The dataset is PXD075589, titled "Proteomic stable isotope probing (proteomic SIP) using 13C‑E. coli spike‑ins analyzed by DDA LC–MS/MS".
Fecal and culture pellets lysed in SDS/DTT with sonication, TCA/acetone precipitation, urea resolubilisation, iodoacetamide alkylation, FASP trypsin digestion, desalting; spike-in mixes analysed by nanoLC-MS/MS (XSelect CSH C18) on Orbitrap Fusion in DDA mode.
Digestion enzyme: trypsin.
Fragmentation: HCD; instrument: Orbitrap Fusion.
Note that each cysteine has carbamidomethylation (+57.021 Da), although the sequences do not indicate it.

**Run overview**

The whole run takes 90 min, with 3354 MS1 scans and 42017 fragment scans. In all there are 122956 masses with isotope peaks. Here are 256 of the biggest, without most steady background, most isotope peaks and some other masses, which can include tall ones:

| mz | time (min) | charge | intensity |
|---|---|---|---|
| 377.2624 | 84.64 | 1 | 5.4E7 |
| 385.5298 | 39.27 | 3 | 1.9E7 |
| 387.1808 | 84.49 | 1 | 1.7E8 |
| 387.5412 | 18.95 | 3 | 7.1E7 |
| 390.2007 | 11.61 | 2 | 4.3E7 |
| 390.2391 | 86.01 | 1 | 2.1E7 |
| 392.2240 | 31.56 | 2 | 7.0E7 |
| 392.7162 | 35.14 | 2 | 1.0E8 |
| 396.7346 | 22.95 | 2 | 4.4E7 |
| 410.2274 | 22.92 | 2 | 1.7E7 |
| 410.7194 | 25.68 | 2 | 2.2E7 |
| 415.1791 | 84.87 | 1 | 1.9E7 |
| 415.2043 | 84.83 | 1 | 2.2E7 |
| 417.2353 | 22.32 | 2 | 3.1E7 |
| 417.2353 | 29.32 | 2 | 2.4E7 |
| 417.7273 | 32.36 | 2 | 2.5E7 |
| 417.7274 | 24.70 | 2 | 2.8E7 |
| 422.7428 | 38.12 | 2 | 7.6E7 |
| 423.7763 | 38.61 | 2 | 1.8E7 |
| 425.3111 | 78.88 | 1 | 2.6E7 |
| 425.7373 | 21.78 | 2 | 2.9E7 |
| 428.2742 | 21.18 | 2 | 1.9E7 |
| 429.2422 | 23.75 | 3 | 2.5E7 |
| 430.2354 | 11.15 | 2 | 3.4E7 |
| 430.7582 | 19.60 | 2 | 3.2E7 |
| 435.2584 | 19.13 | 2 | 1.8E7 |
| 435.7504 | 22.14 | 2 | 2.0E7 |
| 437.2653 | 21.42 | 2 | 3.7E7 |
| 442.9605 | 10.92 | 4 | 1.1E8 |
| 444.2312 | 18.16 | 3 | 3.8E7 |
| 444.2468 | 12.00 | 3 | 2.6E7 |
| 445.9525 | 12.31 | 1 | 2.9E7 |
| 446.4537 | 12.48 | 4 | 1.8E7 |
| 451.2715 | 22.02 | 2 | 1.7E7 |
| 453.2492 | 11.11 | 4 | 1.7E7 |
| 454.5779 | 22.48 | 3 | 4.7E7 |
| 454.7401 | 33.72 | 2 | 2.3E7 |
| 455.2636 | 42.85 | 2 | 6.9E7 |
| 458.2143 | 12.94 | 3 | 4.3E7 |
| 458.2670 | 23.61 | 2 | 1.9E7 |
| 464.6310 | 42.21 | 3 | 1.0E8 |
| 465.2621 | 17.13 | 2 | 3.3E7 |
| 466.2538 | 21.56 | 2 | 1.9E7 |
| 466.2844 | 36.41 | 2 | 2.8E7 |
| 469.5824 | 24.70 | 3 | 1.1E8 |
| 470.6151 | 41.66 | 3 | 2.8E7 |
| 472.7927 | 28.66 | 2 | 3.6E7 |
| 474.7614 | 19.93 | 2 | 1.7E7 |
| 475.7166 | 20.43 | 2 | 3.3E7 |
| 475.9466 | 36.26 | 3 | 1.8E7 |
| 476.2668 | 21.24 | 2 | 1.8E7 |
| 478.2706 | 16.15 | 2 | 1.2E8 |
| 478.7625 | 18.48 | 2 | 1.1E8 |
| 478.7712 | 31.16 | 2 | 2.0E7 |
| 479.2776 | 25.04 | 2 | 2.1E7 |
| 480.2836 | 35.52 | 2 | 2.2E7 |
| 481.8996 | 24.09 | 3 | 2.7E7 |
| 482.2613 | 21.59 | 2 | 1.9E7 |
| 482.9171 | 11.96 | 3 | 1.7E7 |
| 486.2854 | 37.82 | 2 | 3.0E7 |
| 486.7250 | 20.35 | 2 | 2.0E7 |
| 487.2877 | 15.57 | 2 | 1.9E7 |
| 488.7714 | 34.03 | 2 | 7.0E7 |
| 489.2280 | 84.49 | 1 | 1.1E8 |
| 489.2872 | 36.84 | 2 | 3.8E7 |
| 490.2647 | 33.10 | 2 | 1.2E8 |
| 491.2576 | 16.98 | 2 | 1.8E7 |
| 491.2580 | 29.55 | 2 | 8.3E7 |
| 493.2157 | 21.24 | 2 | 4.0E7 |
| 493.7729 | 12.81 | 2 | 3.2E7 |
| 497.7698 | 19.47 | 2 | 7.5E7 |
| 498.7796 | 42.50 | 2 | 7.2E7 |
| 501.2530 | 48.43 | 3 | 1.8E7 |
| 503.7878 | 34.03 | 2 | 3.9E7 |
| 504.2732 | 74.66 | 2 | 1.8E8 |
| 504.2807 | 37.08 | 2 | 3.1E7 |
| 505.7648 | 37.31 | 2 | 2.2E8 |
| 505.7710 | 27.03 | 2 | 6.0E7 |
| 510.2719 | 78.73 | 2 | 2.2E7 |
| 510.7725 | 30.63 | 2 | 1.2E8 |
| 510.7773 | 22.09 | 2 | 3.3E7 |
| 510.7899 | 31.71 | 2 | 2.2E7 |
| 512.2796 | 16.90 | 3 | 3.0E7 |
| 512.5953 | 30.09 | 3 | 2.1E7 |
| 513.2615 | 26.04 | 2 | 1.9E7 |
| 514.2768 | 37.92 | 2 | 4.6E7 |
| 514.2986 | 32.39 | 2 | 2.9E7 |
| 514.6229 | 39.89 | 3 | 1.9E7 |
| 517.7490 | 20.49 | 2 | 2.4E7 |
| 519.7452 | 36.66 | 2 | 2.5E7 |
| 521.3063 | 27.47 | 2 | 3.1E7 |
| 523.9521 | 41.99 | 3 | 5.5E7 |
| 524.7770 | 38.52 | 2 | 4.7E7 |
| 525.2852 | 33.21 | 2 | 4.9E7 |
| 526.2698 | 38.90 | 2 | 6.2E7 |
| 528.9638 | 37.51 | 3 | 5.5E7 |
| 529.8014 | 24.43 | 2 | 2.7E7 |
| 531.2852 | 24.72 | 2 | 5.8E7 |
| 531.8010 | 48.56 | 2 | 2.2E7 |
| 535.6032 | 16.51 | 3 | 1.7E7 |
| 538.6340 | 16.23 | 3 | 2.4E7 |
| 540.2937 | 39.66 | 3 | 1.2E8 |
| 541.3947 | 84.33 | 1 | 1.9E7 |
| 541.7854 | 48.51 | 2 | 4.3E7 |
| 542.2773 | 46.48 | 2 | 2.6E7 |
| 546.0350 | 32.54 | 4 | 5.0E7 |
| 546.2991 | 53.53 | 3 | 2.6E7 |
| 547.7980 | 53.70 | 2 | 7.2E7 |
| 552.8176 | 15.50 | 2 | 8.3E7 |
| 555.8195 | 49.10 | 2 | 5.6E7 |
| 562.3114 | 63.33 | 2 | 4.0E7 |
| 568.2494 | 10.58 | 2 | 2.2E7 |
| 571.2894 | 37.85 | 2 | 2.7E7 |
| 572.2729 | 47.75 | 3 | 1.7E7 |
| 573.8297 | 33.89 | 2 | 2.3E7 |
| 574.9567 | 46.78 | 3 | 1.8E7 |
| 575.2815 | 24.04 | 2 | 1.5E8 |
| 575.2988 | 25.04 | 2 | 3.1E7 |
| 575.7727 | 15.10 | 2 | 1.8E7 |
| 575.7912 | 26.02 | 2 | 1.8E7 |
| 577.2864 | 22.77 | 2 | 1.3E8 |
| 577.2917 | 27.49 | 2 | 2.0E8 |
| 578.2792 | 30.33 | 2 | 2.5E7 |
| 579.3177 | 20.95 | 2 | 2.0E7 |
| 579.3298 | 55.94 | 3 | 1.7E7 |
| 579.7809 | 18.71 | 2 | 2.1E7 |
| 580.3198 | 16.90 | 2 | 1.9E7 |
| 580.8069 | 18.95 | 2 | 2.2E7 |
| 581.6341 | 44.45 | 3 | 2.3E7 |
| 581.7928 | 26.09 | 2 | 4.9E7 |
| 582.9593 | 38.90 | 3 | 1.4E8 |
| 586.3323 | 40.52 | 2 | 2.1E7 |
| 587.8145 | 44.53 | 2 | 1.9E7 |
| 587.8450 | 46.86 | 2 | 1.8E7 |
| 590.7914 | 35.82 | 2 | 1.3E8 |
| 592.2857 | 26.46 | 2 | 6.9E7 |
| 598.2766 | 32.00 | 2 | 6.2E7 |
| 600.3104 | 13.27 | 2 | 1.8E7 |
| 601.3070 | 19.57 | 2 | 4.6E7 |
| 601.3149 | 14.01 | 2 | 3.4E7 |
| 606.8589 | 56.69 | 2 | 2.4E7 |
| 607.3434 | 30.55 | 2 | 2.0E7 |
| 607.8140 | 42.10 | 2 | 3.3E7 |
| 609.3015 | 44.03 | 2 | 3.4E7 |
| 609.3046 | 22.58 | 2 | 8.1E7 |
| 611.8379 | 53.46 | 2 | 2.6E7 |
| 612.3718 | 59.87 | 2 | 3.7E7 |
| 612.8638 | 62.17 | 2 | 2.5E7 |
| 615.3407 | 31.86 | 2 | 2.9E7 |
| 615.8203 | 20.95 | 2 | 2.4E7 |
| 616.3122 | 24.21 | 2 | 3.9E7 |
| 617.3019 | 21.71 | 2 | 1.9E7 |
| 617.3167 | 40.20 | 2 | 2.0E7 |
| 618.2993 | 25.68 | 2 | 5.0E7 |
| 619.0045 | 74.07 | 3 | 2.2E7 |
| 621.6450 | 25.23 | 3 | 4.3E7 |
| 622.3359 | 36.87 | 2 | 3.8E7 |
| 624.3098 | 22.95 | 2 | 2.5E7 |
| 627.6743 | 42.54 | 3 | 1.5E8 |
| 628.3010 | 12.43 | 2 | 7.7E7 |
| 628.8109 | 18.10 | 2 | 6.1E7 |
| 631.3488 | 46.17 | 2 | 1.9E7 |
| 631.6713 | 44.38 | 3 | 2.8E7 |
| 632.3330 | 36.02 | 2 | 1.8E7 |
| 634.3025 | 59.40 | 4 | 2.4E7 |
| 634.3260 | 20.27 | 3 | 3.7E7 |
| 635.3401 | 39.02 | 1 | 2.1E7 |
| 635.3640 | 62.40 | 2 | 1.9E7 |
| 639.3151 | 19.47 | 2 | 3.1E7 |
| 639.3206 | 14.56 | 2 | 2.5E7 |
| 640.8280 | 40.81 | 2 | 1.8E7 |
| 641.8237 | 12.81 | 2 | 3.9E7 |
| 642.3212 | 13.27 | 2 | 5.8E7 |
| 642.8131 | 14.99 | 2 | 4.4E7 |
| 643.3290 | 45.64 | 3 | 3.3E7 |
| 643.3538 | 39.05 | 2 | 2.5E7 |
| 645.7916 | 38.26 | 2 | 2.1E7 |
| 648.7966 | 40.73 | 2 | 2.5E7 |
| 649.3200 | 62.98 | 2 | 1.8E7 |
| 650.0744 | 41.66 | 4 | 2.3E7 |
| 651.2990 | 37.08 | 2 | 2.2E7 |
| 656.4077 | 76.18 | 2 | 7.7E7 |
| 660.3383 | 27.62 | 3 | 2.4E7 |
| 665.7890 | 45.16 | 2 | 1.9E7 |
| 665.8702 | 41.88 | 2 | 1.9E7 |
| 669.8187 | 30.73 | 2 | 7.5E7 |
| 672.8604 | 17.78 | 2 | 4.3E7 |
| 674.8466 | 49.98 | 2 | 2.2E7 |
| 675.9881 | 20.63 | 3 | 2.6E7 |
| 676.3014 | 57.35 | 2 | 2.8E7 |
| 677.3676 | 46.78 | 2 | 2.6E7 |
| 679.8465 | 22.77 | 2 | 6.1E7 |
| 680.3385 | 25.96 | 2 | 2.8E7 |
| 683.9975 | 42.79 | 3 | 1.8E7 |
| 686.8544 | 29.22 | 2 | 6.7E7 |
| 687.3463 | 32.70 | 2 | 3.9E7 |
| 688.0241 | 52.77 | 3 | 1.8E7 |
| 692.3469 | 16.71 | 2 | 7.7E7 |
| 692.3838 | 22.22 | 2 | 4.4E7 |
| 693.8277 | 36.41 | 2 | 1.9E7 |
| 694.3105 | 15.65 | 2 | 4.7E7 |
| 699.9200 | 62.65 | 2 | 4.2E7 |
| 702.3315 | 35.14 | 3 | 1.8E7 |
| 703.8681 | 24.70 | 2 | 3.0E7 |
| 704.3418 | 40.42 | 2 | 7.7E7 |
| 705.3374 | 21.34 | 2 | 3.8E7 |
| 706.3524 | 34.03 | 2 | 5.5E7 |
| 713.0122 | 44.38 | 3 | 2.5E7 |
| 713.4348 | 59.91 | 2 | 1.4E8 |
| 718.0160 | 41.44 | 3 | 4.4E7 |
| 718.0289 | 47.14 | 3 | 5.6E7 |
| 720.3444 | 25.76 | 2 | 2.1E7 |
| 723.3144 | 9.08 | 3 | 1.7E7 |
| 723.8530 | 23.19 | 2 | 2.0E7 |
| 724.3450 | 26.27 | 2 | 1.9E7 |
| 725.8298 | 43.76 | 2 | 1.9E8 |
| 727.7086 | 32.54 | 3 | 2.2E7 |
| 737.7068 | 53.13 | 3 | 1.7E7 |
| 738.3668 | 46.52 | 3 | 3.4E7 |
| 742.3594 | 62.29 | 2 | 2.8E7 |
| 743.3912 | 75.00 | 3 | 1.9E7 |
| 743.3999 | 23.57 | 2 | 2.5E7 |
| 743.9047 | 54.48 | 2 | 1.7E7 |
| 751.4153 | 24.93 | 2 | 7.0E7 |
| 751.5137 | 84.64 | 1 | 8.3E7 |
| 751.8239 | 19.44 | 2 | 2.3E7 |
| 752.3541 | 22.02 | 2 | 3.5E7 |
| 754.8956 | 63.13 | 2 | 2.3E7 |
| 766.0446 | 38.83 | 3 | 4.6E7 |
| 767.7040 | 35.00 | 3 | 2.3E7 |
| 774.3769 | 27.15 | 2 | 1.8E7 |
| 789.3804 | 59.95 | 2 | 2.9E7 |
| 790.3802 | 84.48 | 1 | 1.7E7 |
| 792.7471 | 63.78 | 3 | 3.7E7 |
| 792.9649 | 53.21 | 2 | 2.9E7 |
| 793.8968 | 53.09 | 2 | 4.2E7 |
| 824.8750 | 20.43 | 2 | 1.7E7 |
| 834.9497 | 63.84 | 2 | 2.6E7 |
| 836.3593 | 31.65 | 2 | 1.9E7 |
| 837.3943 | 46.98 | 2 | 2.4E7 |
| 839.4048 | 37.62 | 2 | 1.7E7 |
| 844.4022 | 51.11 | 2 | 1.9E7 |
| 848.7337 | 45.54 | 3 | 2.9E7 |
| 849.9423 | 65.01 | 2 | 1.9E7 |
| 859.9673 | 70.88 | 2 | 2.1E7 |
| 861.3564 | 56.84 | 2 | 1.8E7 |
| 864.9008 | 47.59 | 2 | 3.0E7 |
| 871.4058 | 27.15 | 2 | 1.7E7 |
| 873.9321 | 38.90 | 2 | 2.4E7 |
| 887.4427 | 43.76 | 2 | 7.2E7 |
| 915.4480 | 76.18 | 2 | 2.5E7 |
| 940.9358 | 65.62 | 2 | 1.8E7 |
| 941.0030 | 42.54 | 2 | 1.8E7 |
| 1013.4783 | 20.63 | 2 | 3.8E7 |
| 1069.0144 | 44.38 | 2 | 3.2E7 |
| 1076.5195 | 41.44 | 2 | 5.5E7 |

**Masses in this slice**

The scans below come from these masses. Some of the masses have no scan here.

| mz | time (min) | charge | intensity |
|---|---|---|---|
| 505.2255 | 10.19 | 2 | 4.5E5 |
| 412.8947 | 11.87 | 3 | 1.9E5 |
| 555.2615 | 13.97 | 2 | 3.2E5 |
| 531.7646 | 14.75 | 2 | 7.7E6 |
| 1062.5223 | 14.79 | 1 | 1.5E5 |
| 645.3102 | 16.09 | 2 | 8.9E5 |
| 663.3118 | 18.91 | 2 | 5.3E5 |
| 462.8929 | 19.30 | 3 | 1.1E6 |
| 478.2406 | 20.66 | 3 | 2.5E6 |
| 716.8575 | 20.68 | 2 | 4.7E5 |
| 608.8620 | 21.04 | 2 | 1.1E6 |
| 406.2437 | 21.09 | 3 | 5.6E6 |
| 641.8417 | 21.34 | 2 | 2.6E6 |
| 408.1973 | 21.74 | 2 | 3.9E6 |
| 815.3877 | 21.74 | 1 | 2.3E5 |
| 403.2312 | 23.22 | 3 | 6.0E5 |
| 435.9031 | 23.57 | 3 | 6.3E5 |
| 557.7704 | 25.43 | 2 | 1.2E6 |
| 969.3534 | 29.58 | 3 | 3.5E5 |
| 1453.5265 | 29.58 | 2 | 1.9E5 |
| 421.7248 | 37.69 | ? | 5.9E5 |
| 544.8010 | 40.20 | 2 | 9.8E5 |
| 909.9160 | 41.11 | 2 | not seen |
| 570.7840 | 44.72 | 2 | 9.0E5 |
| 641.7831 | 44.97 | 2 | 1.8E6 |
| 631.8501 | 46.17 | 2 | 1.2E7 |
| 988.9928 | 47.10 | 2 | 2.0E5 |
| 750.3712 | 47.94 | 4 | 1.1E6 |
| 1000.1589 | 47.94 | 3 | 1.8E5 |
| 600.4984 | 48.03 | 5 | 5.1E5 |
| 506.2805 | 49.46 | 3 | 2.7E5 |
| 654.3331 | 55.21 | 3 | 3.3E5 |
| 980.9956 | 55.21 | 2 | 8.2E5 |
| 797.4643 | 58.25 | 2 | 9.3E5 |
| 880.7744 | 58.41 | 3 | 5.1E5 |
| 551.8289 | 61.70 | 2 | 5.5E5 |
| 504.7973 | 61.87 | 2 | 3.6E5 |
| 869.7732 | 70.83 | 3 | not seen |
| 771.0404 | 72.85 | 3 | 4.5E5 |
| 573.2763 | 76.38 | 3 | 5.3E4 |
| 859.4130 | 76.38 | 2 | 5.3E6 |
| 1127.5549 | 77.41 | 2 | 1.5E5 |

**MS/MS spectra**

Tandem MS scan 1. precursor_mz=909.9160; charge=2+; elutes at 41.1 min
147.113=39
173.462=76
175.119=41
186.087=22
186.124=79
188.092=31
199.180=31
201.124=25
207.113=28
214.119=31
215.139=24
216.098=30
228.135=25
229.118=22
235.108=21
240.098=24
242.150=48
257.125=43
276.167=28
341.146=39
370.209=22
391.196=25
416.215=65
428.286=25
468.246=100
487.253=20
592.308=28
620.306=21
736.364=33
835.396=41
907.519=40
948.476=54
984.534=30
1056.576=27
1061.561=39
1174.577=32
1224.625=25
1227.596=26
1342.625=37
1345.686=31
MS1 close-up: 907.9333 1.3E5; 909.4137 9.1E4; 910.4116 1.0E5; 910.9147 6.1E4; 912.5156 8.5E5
First choice: unknown

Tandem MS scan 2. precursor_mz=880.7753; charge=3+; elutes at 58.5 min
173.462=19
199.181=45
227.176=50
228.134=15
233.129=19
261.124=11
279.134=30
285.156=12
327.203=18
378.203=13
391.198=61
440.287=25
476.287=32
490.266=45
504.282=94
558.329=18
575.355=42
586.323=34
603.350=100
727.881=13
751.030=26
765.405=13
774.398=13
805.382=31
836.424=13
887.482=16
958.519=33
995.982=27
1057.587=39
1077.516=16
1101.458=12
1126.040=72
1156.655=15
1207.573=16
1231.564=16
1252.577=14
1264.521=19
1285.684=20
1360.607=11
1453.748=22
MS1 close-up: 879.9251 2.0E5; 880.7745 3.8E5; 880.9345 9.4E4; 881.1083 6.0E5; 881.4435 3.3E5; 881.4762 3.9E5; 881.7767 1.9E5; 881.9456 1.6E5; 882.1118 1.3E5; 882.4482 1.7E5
First choice: LLYPYGYTSEPAPDKEELDQLAK (90%)
Identified fragments: 1453.75 y13, 995.98 y18^2, 1077.52 y19^2, 1126.04 y20^2, 751.03 y20^3, 1207.57 y21^2, 805.38 y21^3, 227.18 b2, 199.18 a2

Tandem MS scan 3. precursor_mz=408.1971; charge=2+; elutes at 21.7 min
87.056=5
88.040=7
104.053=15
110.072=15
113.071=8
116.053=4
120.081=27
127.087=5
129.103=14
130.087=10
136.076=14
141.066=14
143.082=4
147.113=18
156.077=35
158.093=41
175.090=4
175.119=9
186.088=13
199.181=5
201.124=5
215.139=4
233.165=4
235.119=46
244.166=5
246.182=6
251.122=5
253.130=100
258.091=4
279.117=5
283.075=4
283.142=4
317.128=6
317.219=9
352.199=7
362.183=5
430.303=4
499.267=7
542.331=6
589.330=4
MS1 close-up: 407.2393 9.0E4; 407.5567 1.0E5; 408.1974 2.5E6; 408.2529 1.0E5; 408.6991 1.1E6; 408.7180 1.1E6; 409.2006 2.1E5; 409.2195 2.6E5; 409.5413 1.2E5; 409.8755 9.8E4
First choice: NAMFVPH (95%)
Identified fragments: 156.08 y1, 253.13 y2, 352.20 y3, 499.27 y4, 186.09 b2, 317.13 b3, 235.12 y2-H2O, 87.06 a1, 158.09 a2, 251.12 int(MF-CO), 279.12 int(MF), 104.05 imm(M), 110.07 imm(H), 120.08 imm(F)

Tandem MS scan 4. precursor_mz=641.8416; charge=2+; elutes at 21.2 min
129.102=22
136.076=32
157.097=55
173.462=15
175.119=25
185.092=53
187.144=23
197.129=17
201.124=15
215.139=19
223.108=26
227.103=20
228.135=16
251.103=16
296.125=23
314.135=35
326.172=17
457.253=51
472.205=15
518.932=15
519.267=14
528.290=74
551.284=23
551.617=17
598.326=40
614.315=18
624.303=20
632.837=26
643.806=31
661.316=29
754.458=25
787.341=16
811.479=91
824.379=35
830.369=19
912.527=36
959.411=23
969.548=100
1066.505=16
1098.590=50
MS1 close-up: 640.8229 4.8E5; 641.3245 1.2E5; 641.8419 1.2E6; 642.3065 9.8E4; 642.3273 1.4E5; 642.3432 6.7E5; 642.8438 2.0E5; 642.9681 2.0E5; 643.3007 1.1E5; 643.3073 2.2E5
First choice: SPEGTGIIAGGPAR (99%)
Identified fragments: 175.12 y1, 457.25 y5, 528.29 y6, 754.46 y8, 811.48 y9, 912.53 y10, 969.55 y11, 1098.59 y12, 598.33 y13^2, 185.09 b2, 314.14 b3, 472.21 b5, 296.13 b3-H2O, 624.30 b7-H2O, 157.10 a2, 632.84 precursor-H2O^2, 227.10 int(PE)

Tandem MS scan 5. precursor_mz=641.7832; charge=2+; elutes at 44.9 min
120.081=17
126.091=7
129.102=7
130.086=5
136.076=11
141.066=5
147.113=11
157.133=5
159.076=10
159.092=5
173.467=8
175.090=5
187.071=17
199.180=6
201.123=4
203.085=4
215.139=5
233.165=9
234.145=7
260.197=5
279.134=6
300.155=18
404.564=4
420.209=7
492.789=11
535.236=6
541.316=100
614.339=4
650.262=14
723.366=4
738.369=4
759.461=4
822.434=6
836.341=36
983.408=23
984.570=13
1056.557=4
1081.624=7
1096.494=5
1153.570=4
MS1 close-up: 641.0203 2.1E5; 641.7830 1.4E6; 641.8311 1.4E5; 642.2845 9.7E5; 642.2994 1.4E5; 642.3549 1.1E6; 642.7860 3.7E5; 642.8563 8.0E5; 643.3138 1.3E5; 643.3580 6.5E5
First choice: GELFWDDGESK (99%)
Identified fragments: 147.11 y1, 234.15 y2, 420.21 y4, 535.24 y5, 650.26 y6, 836.34 y7, 983.41 y8, 1096.49 y9, 187.07 b2, 300.16 b3, 129.10 y1-H2O, 130.09 y1-NH3, 159.08 a2, 120.08 imm(F), 159.09 imm(W)

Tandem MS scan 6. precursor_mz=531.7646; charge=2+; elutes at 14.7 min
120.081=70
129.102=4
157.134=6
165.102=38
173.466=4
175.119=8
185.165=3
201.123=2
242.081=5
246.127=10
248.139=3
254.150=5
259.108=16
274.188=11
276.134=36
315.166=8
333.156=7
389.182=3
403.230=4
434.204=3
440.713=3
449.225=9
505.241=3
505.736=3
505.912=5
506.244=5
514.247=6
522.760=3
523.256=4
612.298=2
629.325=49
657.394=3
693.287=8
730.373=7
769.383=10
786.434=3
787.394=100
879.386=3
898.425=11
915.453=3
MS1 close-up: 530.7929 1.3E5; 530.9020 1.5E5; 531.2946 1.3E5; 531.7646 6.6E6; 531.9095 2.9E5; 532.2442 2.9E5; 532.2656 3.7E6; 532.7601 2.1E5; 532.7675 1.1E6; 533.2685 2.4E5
First choice: FQGTPEEVR (99%)
Identified fragments: 175.12 y1, 274.19 y2, 403.23 y3, 629.33 y5, 315.17 y5^2, 730.37 y6, 787.39 y7, 915.45 y8, 276.13 b2, 333.16 b3, 434.20 b4, 612.30 y5-NH3, 769.38 y7-H2O, 898.43 y8-NH3, 449.23 y8-H2O^2, 259.11 b2-NH3, 248.14 a2, 522.76 precursor-H2O^2, 523.26 precursor-NH3^2, 120.08 imm(F)

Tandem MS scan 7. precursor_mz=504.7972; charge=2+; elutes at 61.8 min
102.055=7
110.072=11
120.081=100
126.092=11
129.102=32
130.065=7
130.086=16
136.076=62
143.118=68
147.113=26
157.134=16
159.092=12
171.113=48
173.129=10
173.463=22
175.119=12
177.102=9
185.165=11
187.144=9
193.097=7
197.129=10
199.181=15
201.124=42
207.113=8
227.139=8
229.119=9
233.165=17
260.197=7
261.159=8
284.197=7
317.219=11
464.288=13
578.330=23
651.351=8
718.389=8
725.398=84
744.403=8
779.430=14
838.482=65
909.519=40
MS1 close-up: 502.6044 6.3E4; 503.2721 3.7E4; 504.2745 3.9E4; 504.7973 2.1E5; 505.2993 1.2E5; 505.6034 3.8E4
First choice: VAIFNFGLK (99%)
Identified fragments: 147.11 y1, 260.20 y2, 317.22 y3, 464.29 y4, 578.33 y5, 725.40 y6, 838.48 y7, 909.52 y8, 171.11 b2, 284.20 b3, 129.10 y1-H2O, 130.09 y1-NH3, 143.12 a2, 233.17 int(IF-CO), 261.16 int(IF), 120.08 imm(F)

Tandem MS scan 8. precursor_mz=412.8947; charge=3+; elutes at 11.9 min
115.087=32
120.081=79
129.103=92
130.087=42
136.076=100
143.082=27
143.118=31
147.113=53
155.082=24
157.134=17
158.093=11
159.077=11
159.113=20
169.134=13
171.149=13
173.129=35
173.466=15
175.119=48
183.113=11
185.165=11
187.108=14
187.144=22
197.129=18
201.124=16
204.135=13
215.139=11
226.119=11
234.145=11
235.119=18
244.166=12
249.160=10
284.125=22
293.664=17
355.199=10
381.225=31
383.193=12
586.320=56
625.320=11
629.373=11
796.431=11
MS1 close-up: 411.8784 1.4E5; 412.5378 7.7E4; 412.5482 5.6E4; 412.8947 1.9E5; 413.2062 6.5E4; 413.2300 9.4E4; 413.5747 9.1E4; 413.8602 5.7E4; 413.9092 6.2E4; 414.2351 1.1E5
First choice: AAGIQSGSALPHK (65%)
Identified fragments: 147.11 y1, 381.23 y3, 796.43 y8, 143.08 b2, 129.10 y1-H2O, 130.09 y1-NH3, 115.09 a2

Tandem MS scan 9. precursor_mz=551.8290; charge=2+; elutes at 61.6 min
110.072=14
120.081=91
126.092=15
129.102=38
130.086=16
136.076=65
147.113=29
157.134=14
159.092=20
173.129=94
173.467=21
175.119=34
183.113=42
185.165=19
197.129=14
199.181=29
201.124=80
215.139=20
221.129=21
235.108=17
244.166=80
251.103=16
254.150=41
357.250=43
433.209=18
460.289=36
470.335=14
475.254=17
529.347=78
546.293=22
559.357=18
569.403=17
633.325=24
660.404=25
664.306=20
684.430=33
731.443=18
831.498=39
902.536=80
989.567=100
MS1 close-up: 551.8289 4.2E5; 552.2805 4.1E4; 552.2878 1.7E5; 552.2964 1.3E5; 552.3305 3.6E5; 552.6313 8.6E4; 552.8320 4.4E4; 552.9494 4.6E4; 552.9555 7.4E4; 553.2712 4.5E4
First choice: ISAFDVILPK (99%)
Identified fragments: 147.11 y1, 244.17 y2, 357.25 y3, 470.34 y4, 569.40 y5, 684.43 y6, 831.50 y7, 902.54 y8, 989.57 y9, 201.12 b2, 633.33 b6, 129.10 y1-H2O, 130.09 y1-NH3, 183.11 b2-H2O, 254.15 b3-H2O, 173.13 a2, 433.21 int(AFDV), 475.25 int(FDVI), 120.08 imm(F)

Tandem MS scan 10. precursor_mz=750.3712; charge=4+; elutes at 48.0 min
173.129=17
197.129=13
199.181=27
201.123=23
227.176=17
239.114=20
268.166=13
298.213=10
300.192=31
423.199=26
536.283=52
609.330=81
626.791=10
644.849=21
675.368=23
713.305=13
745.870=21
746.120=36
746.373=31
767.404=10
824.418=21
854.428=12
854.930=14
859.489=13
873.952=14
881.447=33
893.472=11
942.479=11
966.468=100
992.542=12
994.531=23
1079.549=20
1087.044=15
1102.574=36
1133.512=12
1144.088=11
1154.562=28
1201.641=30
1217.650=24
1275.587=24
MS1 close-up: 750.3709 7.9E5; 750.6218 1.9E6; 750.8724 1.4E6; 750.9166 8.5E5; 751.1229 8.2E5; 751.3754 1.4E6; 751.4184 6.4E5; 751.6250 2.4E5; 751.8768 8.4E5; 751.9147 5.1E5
First choice: HTCGGSLITTSHVLTAAHCINTNLTYR (90%)
Identified fragments: 767.40 y6, 881.45 y7, 994.53 y8, 1154.56 y9, 824.42 y14^2, 873.95 y15^2, 942.48 y16^2, 1087.04 y19^2, 239.11 b2, 713.31 b7, 626.79 b12^2, 854.43 b17^2, 745.87 precursor-H2O^4, 746.12 precursor-NH3^4, 746.37 precursor-NH3^4 iso1, 854.93 b17^2 iso1

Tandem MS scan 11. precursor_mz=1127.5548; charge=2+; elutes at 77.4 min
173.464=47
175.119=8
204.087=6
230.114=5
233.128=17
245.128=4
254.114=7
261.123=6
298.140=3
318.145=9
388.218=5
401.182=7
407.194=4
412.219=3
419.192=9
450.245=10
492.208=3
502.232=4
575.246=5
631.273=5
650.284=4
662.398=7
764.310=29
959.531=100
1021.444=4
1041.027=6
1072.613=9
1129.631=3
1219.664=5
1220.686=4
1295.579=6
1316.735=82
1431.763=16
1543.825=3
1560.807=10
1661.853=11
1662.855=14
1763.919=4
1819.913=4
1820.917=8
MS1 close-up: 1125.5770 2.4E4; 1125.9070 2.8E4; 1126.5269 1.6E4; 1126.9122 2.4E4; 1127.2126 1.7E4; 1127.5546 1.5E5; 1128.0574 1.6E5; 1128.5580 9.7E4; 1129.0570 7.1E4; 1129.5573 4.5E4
First choice: SSPYGTTEDPFIPAELVFGAR (99%)
Identified fragments: 175.12 y1, 450.25 y4, 662.40 y6, 959.53 y9, 1072.61 y10, 1316.74 y12, 1431.76 y13, 1560.81 y14, 1661.85 y15, 1819.91 y17, 492.21 b5, 1295.58 b12, 254.11 b3-H2O, 575.25 b6-H2O, 233.13 int(PY-CO), 245.13 int(PF), 261.12 int(PY), 298.14 int(PAE), 318.15 int(PYG), 419.19 int(PYGT), 1662.86 y15 iso1, 1820.92 y17 iso1

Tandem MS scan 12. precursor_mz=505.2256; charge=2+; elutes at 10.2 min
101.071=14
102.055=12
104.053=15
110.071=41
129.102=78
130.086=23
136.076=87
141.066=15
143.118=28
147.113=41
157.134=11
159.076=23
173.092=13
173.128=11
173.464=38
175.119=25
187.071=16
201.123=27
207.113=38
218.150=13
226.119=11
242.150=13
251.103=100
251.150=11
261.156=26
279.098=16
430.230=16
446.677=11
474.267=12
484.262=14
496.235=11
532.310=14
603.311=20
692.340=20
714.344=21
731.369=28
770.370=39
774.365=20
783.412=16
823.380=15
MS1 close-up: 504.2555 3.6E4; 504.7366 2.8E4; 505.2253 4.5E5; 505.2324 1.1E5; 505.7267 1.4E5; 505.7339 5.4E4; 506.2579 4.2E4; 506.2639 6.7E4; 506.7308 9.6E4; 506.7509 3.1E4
First choice: GEMCSVAQK (98%)
Identified fragments: 147.11 y1, 532.31 y5, 692.34 y6, 823.38 y7, 187.07 b2, 129.10 y1-H2O, 130.09 y1-NH3, 159.08 a2, 101.07 imm(Q), 102.06 imm(E), 104.05 imm(M)

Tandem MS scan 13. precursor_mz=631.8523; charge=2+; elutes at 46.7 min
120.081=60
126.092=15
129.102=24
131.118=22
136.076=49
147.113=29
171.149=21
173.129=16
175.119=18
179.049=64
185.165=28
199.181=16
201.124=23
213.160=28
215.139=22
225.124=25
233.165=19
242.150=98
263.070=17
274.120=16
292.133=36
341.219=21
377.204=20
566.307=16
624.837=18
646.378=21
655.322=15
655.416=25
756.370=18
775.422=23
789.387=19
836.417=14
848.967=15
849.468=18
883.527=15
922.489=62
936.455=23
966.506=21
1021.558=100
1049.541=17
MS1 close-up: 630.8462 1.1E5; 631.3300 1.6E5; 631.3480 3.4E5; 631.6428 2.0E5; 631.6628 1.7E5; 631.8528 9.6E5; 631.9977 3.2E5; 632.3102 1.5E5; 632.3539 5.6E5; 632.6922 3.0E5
First choice: IQVFEGVITEK (99%)
Identified fragments: 147.11 y1, 377.20 y3, 646.38 y6, 775.42 y7, 922.49 y8, 1021.56 y9, 242.15 b2, 341.22 b3, 129.10 y1-H2O, 566.31 y10-H2O^2, 225.12 b2-NH3, 185.17 int(VI-CO), 213.16 int(VI), 215.14 int(IT), 120.08 imm(F)

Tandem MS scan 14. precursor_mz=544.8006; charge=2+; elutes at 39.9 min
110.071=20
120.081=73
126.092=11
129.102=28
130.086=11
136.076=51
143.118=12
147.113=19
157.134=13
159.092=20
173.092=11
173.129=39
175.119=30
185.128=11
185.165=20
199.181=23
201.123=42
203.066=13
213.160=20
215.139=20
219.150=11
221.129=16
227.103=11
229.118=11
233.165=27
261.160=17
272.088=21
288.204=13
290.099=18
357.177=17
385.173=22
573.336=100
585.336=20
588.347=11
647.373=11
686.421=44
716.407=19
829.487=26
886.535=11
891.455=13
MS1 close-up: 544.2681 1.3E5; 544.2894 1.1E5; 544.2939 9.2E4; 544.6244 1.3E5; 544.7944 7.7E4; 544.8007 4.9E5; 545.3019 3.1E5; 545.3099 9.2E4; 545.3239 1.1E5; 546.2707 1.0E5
First choice: SDSILPSITR (90%)
Identified fragments: 175.12 y1, 573.34 y5, 686.42 y6, 886.54 y8, 203.07 b2, 290.10 b3, 272.09 b3-H2O, 385.17 b4-H2O

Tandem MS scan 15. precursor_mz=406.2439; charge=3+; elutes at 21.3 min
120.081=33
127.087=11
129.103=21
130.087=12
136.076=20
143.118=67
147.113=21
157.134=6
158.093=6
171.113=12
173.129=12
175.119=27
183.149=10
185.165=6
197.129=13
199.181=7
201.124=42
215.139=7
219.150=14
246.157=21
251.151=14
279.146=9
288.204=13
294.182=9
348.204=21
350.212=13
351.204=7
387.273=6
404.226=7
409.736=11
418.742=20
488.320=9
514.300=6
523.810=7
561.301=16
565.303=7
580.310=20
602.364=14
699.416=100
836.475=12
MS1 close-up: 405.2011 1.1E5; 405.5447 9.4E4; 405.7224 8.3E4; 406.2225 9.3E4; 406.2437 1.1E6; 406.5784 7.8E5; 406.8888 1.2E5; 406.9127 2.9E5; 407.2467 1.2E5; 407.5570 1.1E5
First choice: AVPLHPNTVLR (99%)
Identified fragments: 175.12 y1, 288.20 y2, 387.27 y3, 488.32 y4, 602.36 y5, 699.42 y6, 350.21 y6^2, 836.48 y7, 418.74 y7^2, 523.81 y9^2, 171.11 b2, 158.09 y1-NH3, 409.74 y7-H2O^2, 143.12 a2, 173.13 int(TV-CO), 197.13 int(VP), 201.12 int(TV), 251.15 int(LH), 348.20 int(PLH)

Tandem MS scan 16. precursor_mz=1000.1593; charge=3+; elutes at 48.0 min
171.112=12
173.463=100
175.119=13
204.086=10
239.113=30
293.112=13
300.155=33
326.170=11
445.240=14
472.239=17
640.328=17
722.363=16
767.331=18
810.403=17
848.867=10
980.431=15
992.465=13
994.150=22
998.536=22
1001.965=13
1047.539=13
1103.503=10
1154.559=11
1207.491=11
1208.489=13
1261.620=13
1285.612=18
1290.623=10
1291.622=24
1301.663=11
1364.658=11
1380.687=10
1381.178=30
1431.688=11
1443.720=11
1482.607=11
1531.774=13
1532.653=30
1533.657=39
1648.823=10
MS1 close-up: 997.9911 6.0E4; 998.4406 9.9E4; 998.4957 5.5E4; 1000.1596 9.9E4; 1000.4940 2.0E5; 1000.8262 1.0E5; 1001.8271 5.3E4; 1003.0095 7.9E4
First choice: HTCGGSLITTSHVLTAAHCINTNLTYR (60%)
Identified fragments: 175.12 y1, 1154.56 y9, 1291.62 y10, 1380.69 y25^2, 239.11 b2, 994.15 precursor-H2O^3, 1381.18 y25^2 iso1

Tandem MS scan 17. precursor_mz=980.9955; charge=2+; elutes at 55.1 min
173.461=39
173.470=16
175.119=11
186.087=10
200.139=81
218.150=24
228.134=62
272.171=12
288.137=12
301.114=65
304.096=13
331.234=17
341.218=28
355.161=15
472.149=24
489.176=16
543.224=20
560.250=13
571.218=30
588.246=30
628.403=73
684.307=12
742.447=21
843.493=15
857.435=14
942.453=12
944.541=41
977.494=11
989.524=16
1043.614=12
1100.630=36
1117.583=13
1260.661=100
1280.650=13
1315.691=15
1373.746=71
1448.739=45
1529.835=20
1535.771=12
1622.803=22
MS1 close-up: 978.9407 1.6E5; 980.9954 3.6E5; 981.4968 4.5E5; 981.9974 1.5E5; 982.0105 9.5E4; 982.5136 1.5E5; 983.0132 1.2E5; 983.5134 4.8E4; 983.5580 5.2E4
First choice: ANDMGVICGVTTNPSLIAK (99%)
Identified fragments: 218.15 y2, 331.23 y3, 628.40 y6, 742.45 y7, 843.49 y8, 944.54 y9, 1043.61 y10, 1100.63 y11, 1260.66 y12, 1373.75 y13, 1529.84 y15, 186.09 b2, 301.11 b3, 489.18 b5, 588.25 b6, 200.14 y2-H2O, 472.15 b5-NH3, 571.22 b6-NH3, 684.31 b7-NH3, 560.25 a6, 288.14 int(MGV), 304.10 int(DMG)

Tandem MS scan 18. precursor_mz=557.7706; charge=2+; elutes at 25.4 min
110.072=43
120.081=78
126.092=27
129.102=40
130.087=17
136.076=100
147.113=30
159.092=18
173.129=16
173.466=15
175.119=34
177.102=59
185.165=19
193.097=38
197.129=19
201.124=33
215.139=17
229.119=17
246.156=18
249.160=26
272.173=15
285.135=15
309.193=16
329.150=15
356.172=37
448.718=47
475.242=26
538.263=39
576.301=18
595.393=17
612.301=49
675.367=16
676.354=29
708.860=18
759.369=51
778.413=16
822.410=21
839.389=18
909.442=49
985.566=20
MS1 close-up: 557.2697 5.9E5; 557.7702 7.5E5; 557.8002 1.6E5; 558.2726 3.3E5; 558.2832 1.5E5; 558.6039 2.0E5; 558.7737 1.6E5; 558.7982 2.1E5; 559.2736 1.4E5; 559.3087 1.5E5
First choice: AFHFHWGGR (99%)
Identified fragments: 175.12 y1, 475.24 y4, 612.30 y5, 759.37 y6, 448.72 y7^2, 356.17 b3, 110.07 imm(H), 120.08 imm(F), 159.09 imm(W)

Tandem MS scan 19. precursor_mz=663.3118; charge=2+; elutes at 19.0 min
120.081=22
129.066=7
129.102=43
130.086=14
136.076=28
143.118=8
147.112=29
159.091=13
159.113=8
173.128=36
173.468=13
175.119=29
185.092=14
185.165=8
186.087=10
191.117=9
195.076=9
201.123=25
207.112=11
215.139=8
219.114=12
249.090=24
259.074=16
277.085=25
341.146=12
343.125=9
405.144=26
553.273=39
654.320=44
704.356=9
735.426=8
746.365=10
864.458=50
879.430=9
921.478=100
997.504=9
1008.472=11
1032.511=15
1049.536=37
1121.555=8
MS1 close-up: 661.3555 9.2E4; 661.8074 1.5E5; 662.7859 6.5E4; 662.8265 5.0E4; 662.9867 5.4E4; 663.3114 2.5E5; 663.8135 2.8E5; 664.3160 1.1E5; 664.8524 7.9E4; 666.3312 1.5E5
First choice: M[Oxidation]EQGPLTGSYAR (99%)
Identified fragments: 175.12 y1, 553.27 y5, 654.32 y6, 864.46 y8, 921.48 y9, 1049.54 y10, 277.09 b2, 405.14 b3, 1032.51 y10-NH3, 259.07 b2-H2O, 341.15 b3-CH4SO, 249.09 a2, 186.09 int(QG), 215.14 int(LT), 136.08 imm(Y)

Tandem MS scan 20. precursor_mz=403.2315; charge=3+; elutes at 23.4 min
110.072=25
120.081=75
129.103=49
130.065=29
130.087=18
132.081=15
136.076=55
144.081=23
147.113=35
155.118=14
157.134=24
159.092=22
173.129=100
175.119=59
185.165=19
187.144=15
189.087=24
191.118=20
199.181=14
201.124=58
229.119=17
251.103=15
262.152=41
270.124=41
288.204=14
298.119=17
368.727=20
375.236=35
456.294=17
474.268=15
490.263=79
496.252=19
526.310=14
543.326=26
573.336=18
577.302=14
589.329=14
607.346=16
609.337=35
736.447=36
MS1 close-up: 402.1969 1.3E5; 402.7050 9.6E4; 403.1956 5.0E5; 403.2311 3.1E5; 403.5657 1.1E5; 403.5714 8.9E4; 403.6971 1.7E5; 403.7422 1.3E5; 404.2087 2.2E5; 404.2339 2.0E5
First choice: SEGVVPLHTLR (75%)
Identified fragments: 175.12 y1, 288.20 y2, 526.31 y4, 736.45 y6, 368.73 y6^2, 189.09 a2, 110.07 imm(H)

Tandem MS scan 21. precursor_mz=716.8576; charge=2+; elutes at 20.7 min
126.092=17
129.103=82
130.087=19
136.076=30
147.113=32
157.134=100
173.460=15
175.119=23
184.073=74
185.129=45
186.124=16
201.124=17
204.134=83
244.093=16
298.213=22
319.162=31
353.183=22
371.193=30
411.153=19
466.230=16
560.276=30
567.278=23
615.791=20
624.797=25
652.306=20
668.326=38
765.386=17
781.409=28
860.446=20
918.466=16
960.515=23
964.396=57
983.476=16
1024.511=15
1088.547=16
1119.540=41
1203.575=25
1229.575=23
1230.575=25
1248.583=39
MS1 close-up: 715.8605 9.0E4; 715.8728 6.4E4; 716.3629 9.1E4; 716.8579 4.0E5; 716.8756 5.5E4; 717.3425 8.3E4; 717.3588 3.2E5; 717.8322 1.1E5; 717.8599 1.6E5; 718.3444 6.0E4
First choice: ALEGGSHITTFDGK (99%)
Identified fragments: 147.11 y1, 204.13 y2, 319.16 y3, 466.23 y4, 567.28 y5, 668.33 y6, 781.41 y7, 918.47 y8, 1119.54 y11, 560.28 y11^2, 1248.58 y12, 624.80 y12^2, 185.13 b2, 371.19 b4, 652.31 b7, 765.39 b8, 1229.58 b12, 129.10 y1-H2O, 130.09 y1-NH3, 186.12 y2-H2O, 1230.58 y12-H2O, 615.79 y12-H2O^2, 353.18 b4-H2O, 157.13 a2, 244.09 int(EGG)

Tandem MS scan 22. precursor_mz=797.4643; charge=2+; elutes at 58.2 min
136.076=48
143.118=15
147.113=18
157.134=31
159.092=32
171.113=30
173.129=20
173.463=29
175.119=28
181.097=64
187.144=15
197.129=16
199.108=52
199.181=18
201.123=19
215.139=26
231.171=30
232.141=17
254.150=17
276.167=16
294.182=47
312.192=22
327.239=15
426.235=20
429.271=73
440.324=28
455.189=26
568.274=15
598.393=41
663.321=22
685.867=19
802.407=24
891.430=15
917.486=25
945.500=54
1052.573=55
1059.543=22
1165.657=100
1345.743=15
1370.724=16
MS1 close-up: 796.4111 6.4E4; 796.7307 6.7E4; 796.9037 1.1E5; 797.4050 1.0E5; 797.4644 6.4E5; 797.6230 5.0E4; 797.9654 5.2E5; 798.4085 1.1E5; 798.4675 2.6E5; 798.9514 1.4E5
First choice: KVVISAPAGNDLPTIV (90%)
Identified fragments: 231.17 y2, 429.27 y4, 327.24 b3, 440.32 b4, 598.39 b6, 1052.57 b11, 1165.66 b12, 1345.74 b14-H2O, 294.18 int(LPT-H2O), 312.19 int(LPT), 455.19 int(PAGND), 568.27 int(PAGNDL)

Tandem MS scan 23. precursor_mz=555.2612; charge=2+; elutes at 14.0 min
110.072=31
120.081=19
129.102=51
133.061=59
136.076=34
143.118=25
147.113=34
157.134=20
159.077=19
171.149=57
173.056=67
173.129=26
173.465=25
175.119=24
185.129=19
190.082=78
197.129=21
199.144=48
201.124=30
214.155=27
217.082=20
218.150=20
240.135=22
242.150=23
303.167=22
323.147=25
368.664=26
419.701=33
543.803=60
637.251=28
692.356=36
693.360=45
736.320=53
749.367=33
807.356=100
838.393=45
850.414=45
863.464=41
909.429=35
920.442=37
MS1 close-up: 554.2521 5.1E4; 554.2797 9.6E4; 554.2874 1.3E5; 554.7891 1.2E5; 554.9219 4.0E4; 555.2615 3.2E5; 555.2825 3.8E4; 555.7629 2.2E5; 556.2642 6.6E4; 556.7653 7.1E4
First choice: HANPCGVAIGN (99%)
Identified fragments: 133.06 y1, 190.08 y2, 303.17 y3, 323.15 b3, 637.25 b6, 736.32 b7, 368.66 b7^2, 807.36 b8, 920.44 b9, 173.06 y2-NH3, 242.15 int(AIG), 110.07 imm(H)

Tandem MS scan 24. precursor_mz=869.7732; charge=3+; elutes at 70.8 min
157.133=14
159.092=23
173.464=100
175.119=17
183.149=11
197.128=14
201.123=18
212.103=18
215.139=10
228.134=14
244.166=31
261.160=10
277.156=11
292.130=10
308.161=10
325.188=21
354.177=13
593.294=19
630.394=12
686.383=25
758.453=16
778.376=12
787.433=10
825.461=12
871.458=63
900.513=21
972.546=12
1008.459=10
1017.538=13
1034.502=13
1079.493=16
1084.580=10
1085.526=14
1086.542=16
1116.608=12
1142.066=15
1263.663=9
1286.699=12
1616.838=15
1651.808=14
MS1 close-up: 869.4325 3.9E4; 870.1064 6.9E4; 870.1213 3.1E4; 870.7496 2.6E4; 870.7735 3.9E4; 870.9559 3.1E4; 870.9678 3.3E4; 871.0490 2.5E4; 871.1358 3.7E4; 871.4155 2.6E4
First choice: NPIIFSFHPSAYECSVQAATVIR (90%)
Identified fragments: 175.12 y1, 630.39 y6, 758.45 y7, 1651.81 y15, 1085.53 y19^2, 1142.07 y20^2, 212.10 b2, 325.19 b3, 308.16 b3-NH3

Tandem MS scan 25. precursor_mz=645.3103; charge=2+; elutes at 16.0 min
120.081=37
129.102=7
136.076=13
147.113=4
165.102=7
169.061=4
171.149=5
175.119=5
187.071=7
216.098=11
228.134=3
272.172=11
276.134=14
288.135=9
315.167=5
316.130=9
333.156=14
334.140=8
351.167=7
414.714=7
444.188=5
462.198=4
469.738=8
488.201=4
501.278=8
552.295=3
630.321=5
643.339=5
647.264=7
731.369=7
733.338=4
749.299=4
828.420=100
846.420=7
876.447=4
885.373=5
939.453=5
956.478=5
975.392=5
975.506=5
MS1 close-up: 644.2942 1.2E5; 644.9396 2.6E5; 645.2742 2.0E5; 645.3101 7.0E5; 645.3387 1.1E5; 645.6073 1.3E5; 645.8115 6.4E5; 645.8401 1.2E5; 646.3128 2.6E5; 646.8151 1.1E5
First choice: EGFQPTETQPR (99%)
Identified fragments: 175.12 y1, 272.17 y2, 501.28 y4, 630.32 y5, 731.37 y6, 828.42 y7, 414.71 y7^2, 956.48 y8, 187.07 b2, 334.14 b3, 462.20 b4, 939.45 y8-NH3, 469.74 y8-H2O^2, 169.06 b2-H2O, 316.13 b3-H2O, 444.19 b4-H2O, 276.13 int(FQ), 333.16 int(GFQ), 120.08 imm(F)

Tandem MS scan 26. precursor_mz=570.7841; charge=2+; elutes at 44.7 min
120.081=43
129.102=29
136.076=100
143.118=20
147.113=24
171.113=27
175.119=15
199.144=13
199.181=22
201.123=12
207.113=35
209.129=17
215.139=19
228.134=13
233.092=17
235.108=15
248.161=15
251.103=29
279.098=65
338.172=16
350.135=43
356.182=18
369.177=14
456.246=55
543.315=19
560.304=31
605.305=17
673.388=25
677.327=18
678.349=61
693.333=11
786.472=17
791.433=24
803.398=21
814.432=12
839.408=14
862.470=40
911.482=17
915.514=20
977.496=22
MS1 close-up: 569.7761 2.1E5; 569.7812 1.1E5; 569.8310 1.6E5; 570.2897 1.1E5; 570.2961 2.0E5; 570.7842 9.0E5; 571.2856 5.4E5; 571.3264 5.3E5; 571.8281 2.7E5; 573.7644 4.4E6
First choice: YDALGMIETK (99%)
Identified fragments: 147.11 y1, 248.16 y2, 678.35 y6, 791.43 y7, 862.47 y8, 977.50 y9, 279.10 b2, 350.14 b3, 129.10 y1-H2O, 251.10 a2, 143.12 int(LG-CO), 171.11 int(LG), 136.08 imm(Y)

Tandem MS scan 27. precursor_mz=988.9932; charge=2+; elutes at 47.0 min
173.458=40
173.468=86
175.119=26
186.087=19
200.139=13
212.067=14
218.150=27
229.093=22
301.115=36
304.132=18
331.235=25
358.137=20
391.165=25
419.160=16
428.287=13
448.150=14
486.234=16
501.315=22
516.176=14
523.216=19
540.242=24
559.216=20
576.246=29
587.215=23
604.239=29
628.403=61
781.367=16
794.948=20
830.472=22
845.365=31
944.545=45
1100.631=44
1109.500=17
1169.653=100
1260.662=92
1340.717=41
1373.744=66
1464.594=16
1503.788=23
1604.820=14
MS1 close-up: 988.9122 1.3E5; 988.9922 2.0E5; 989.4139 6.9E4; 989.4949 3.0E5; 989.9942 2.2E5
Against scan 17, this peptide measures about 16.00 Da heavier. The peaks in common include that scan's b3, y2, y3, y6, y9, y11, y12 and y13. Moved by the same mass: scan 17's b6 to 604.24.
First choice: ANDM[Oxidation]GVICGVTTNPSLIAK (99%)
Identified fragments: 218.15 y2, 331.24 y3, 628.40 y6, 944.55 y9, 1100.63 y11, 1260.66 y12, 1373.74 y13, 186.09 b2, 301.12 b3, 448.15 b4, 604.24 b6, 200.14 y2-H2O, 540.24 b6-CH4SO, 587.22 b6-NH3, 576.25 a6, 304.13 int(M[Oxidation]GV), 419.16 int(DM[Oxidation]GV)

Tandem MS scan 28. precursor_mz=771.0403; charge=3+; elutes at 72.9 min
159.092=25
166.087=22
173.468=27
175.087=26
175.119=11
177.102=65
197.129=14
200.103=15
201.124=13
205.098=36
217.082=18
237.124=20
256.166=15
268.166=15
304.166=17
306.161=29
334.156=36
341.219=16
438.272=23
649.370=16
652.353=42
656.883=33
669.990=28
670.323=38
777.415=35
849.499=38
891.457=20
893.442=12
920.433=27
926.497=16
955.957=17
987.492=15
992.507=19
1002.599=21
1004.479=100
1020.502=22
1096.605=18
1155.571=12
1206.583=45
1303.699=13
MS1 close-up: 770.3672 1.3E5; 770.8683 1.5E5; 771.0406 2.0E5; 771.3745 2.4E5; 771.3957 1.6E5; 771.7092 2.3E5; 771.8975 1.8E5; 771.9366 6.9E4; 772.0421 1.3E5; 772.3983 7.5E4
First choice: GFVPASMITDHYVEDLNQFK (90%)
Identified fragments: 649.37 y5, 893.44 y7, 992.51 y8, 1155.57 y9, 920.43 y15^2, 955.96 y16^2, 1004.48 y17^2, 669.99 y17^3, 205.10 b2, 304.17 b3, 177.10 a2, 268.17 int(VPA), 670.32 y17^3 iso1

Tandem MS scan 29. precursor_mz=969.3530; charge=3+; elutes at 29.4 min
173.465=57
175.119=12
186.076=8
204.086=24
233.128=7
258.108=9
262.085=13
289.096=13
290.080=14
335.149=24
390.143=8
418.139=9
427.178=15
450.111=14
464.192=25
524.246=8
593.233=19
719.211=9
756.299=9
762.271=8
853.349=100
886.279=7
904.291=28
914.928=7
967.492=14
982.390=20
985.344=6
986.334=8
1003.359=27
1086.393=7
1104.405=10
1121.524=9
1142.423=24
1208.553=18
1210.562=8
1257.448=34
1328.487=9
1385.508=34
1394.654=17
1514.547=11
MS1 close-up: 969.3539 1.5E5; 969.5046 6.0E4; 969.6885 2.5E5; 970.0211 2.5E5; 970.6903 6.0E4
First choice: CECGPDGQVTCQEGADCEPYEECR (99%)
Identified fragments: 175.12 y1, 335.15 y2, 464.19 y3, 593.23 y4, 756.30 y5, 853.35 y6, 427.18 y6^2, 982.39 y7, 1142.42 y8, 1257.45 y9, 1328.49 y10, 1385.51 y11, 1514.55 y12, 290.08 b2, 450.11 b3, 719.21 b6, 904.29 b8, 1003.36 b9, 1104.41 b10, 886.28 b8-H2O, 985.34 b9-H2O, 986.33 b9-NH3, 1086.39 b10-H2O, 262.09 a2, 258.11 int(QE), 289.10 int(CQ), 390.14 int(TCQ), 418.14 int(CQE)

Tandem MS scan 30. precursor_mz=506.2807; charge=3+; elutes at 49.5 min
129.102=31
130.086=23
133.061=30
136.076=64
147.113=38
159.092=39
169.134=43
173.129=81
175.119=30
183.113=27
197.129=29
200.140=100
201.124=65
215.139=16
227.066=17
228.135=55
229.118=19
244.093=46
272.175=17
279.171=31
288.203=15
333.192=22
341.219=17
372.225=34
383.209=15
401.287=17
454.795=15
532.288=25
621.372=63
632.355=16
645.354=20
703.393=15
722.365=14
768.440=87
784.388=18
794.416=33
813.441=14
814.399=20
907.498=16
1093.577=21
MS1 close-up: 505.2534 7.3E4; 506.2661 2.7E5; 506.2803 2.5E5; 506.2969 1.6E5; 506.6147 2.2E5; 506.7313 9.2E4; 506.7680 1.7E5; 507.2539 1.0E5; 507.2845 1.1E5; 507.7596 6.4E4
First choice: NLPVWIGLHDPQK (99%)
Identified fragments: 147.11 y1, 372.23 y3, 794.42 y7, 907.50 y8, 1093.58 y9, 645.35 y11^2, 228.14 b2, 129.10 y1-H2O, 130.09 y1-NH3, 200.14 a2, 383.21 int(PVW), 159.09 imm(W)

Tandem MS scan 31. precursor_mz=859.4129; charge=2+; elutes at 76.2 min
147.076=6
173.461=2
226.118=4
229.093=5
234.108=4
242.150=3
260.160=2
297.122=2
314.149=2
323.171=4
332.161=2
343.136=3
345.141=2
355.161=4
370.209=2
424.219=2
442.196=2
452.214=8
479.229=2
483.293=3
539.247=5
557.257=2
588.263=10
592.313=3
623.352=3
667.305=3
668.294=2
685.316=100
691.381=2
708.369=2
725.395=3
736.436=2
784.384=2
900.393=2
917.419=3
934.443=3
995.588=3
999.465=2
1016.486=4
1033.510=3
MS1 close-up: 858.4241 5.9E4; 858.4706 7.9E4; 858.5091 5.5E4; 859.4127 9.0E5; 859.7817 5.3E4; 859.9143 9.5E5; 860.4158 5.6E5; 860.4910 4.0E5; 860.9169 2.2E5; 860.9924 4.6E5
First choice: NNNPFSFLVPPQESQ (99%)
Identified fragments: 147.08 y1, 234.11 y2, 588.26 y5, 685.32 y6, 784.38 y7, 229.09 b2, 343.14 b3, 934.44 b8, 1033.51 b9, 345.14 y3-H2O, 667.31 y6-H2O, 668.29 y6-NH3, 917.42 b8-NH3, 1016.49 b9-NH3, 226.12 int(PQ), 314.15 int(PFS-H2O), 323.17 int(PPQ), 332.16 int(PFS), 355.16 int(PQE), 442.20 int(PQES), 452.21 int(PPQE), 479.23 int(PFSF), 539.25 int(PPQES), 592.31 int(PFSFL), 691.38 int(PFSFLV)

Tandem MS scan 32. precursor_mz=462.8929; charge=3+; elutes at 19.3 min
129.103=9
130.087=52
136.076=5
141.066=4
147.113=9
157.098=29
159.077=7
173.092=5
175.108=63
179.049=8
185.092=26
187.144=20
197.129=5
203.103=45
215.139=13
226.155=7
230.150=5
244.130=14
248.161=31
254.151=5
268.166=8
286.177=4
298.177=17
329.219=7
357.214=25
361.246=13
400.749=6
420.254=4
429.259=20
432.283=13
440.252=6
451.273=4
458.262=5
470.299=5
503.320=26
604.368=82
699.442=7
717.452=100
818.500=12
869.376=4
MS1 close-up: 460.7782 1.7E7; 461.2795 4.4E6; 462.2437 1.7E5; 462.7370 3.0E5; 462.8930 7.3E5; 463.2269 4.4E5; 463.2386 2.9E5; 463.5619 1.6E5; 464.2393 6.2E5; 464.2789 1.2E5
First choice: ATVVFDTDEHPR (60%)
Identified fragments: 869.38 y7, 173.09 b2, 254.15 b3-H2O

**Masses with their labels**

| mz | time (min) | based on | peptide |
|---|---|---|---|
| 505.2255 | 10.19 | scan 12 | GEMCSVAQK |
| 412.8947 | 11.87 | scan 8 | AAGIQSGSALPHK (uncertain) |
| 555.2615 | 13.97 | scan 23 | HANPCGVAIGN |
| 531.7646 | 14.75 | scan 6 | FQGTPEEVR |
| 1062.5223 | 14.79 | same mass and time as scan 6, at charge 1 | FQGTPEEVR |
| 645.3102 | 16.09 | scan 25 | EGFQPTETQPR |
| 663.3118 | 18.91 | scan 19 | M[Oxidation]EQGPLTGSYAR |
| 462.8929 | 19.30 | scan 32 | ATVVFDTDEHPR (uncertain) |
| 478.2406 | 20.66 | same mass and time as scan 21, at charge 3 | ALEGGSHITTFDGK |
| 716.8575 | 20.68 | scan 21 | ALEGGSHITTFDGK |
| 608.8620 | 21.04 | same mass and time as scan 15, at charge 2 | AVPLHPNTVLR |
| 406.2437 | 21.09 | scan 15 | AVPLHPNTVLR |
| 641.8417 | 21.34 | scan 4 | SPEGTGIIAGGPAR |
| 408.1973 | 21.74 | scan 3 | NAMFVPH |
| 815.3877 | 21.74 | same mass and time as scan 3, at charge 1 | NAMFVPH |
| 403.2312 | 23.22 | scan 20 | SEGVVPLHTLR (uncertain) |
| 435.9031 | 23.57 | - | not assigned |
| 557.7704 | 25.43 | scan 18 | AFHFHWGGR |
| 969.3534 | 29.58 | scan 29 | CECGPDGQVTCQEGADCEPYEECR |
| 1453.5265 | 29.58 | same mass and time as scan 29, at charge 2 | CECGPDGQVTCQEGADCEPYEECR |
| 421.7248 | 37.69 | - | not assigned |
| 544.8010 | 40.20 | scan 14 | SDSILPSITR |
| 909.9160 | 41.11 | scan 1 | not assigned |
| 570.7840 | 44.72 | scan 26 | YDALGMIETK |
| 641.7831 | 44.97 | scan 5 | GELFWDDGESK |
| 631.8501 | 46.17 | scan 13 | IQVFEGVITEK |
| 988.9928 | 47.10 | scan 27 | ANDM[Oxidation]GVICGVTTNPSLIAK |
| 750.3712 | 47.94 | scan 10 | HTCGGSLITTSHVLTAAHCINTNLTYR |
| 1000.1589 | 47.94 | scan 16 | HTCGGSLITTSHVLTAAHCINTNLTYR (uncertain) |
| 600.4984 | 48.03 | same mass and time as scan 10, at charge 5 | HTCGGSLITTSHVLTAAHCINTNLTYR |
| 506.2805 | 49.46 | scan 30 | NLPVWIGLHDPQK |
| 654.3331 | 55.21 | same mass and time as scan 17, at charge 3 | ANDMGVICGVTTNPSLIAK |
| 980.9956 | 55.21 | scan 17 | ANDMGVICGVTTNPSLIAK |
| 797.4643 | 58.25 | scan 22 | KVVISAPAGNDLPTIV |
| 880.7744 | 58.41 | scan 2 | LLYPYGYTSEPAPDKEELDQLAK |
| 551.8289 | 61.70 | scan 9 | ISAFDVILPK |
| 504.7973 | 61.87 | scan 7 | VAIFNFGLK |
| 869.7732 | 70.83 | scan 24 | NPIIFSFHPSAYECSVQAATVIR |
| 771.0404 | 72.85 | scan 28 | GFVPASMITDHYVEDLNQFK |
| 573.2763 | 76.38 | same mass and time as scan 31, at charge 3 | NNNPFSFLVPPQESQ |
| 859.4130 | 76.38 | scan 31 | NNNPFSFLVPPQESQ |
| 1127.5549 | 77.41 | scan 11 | SSPYGTTEDPFIPAELVFGAR |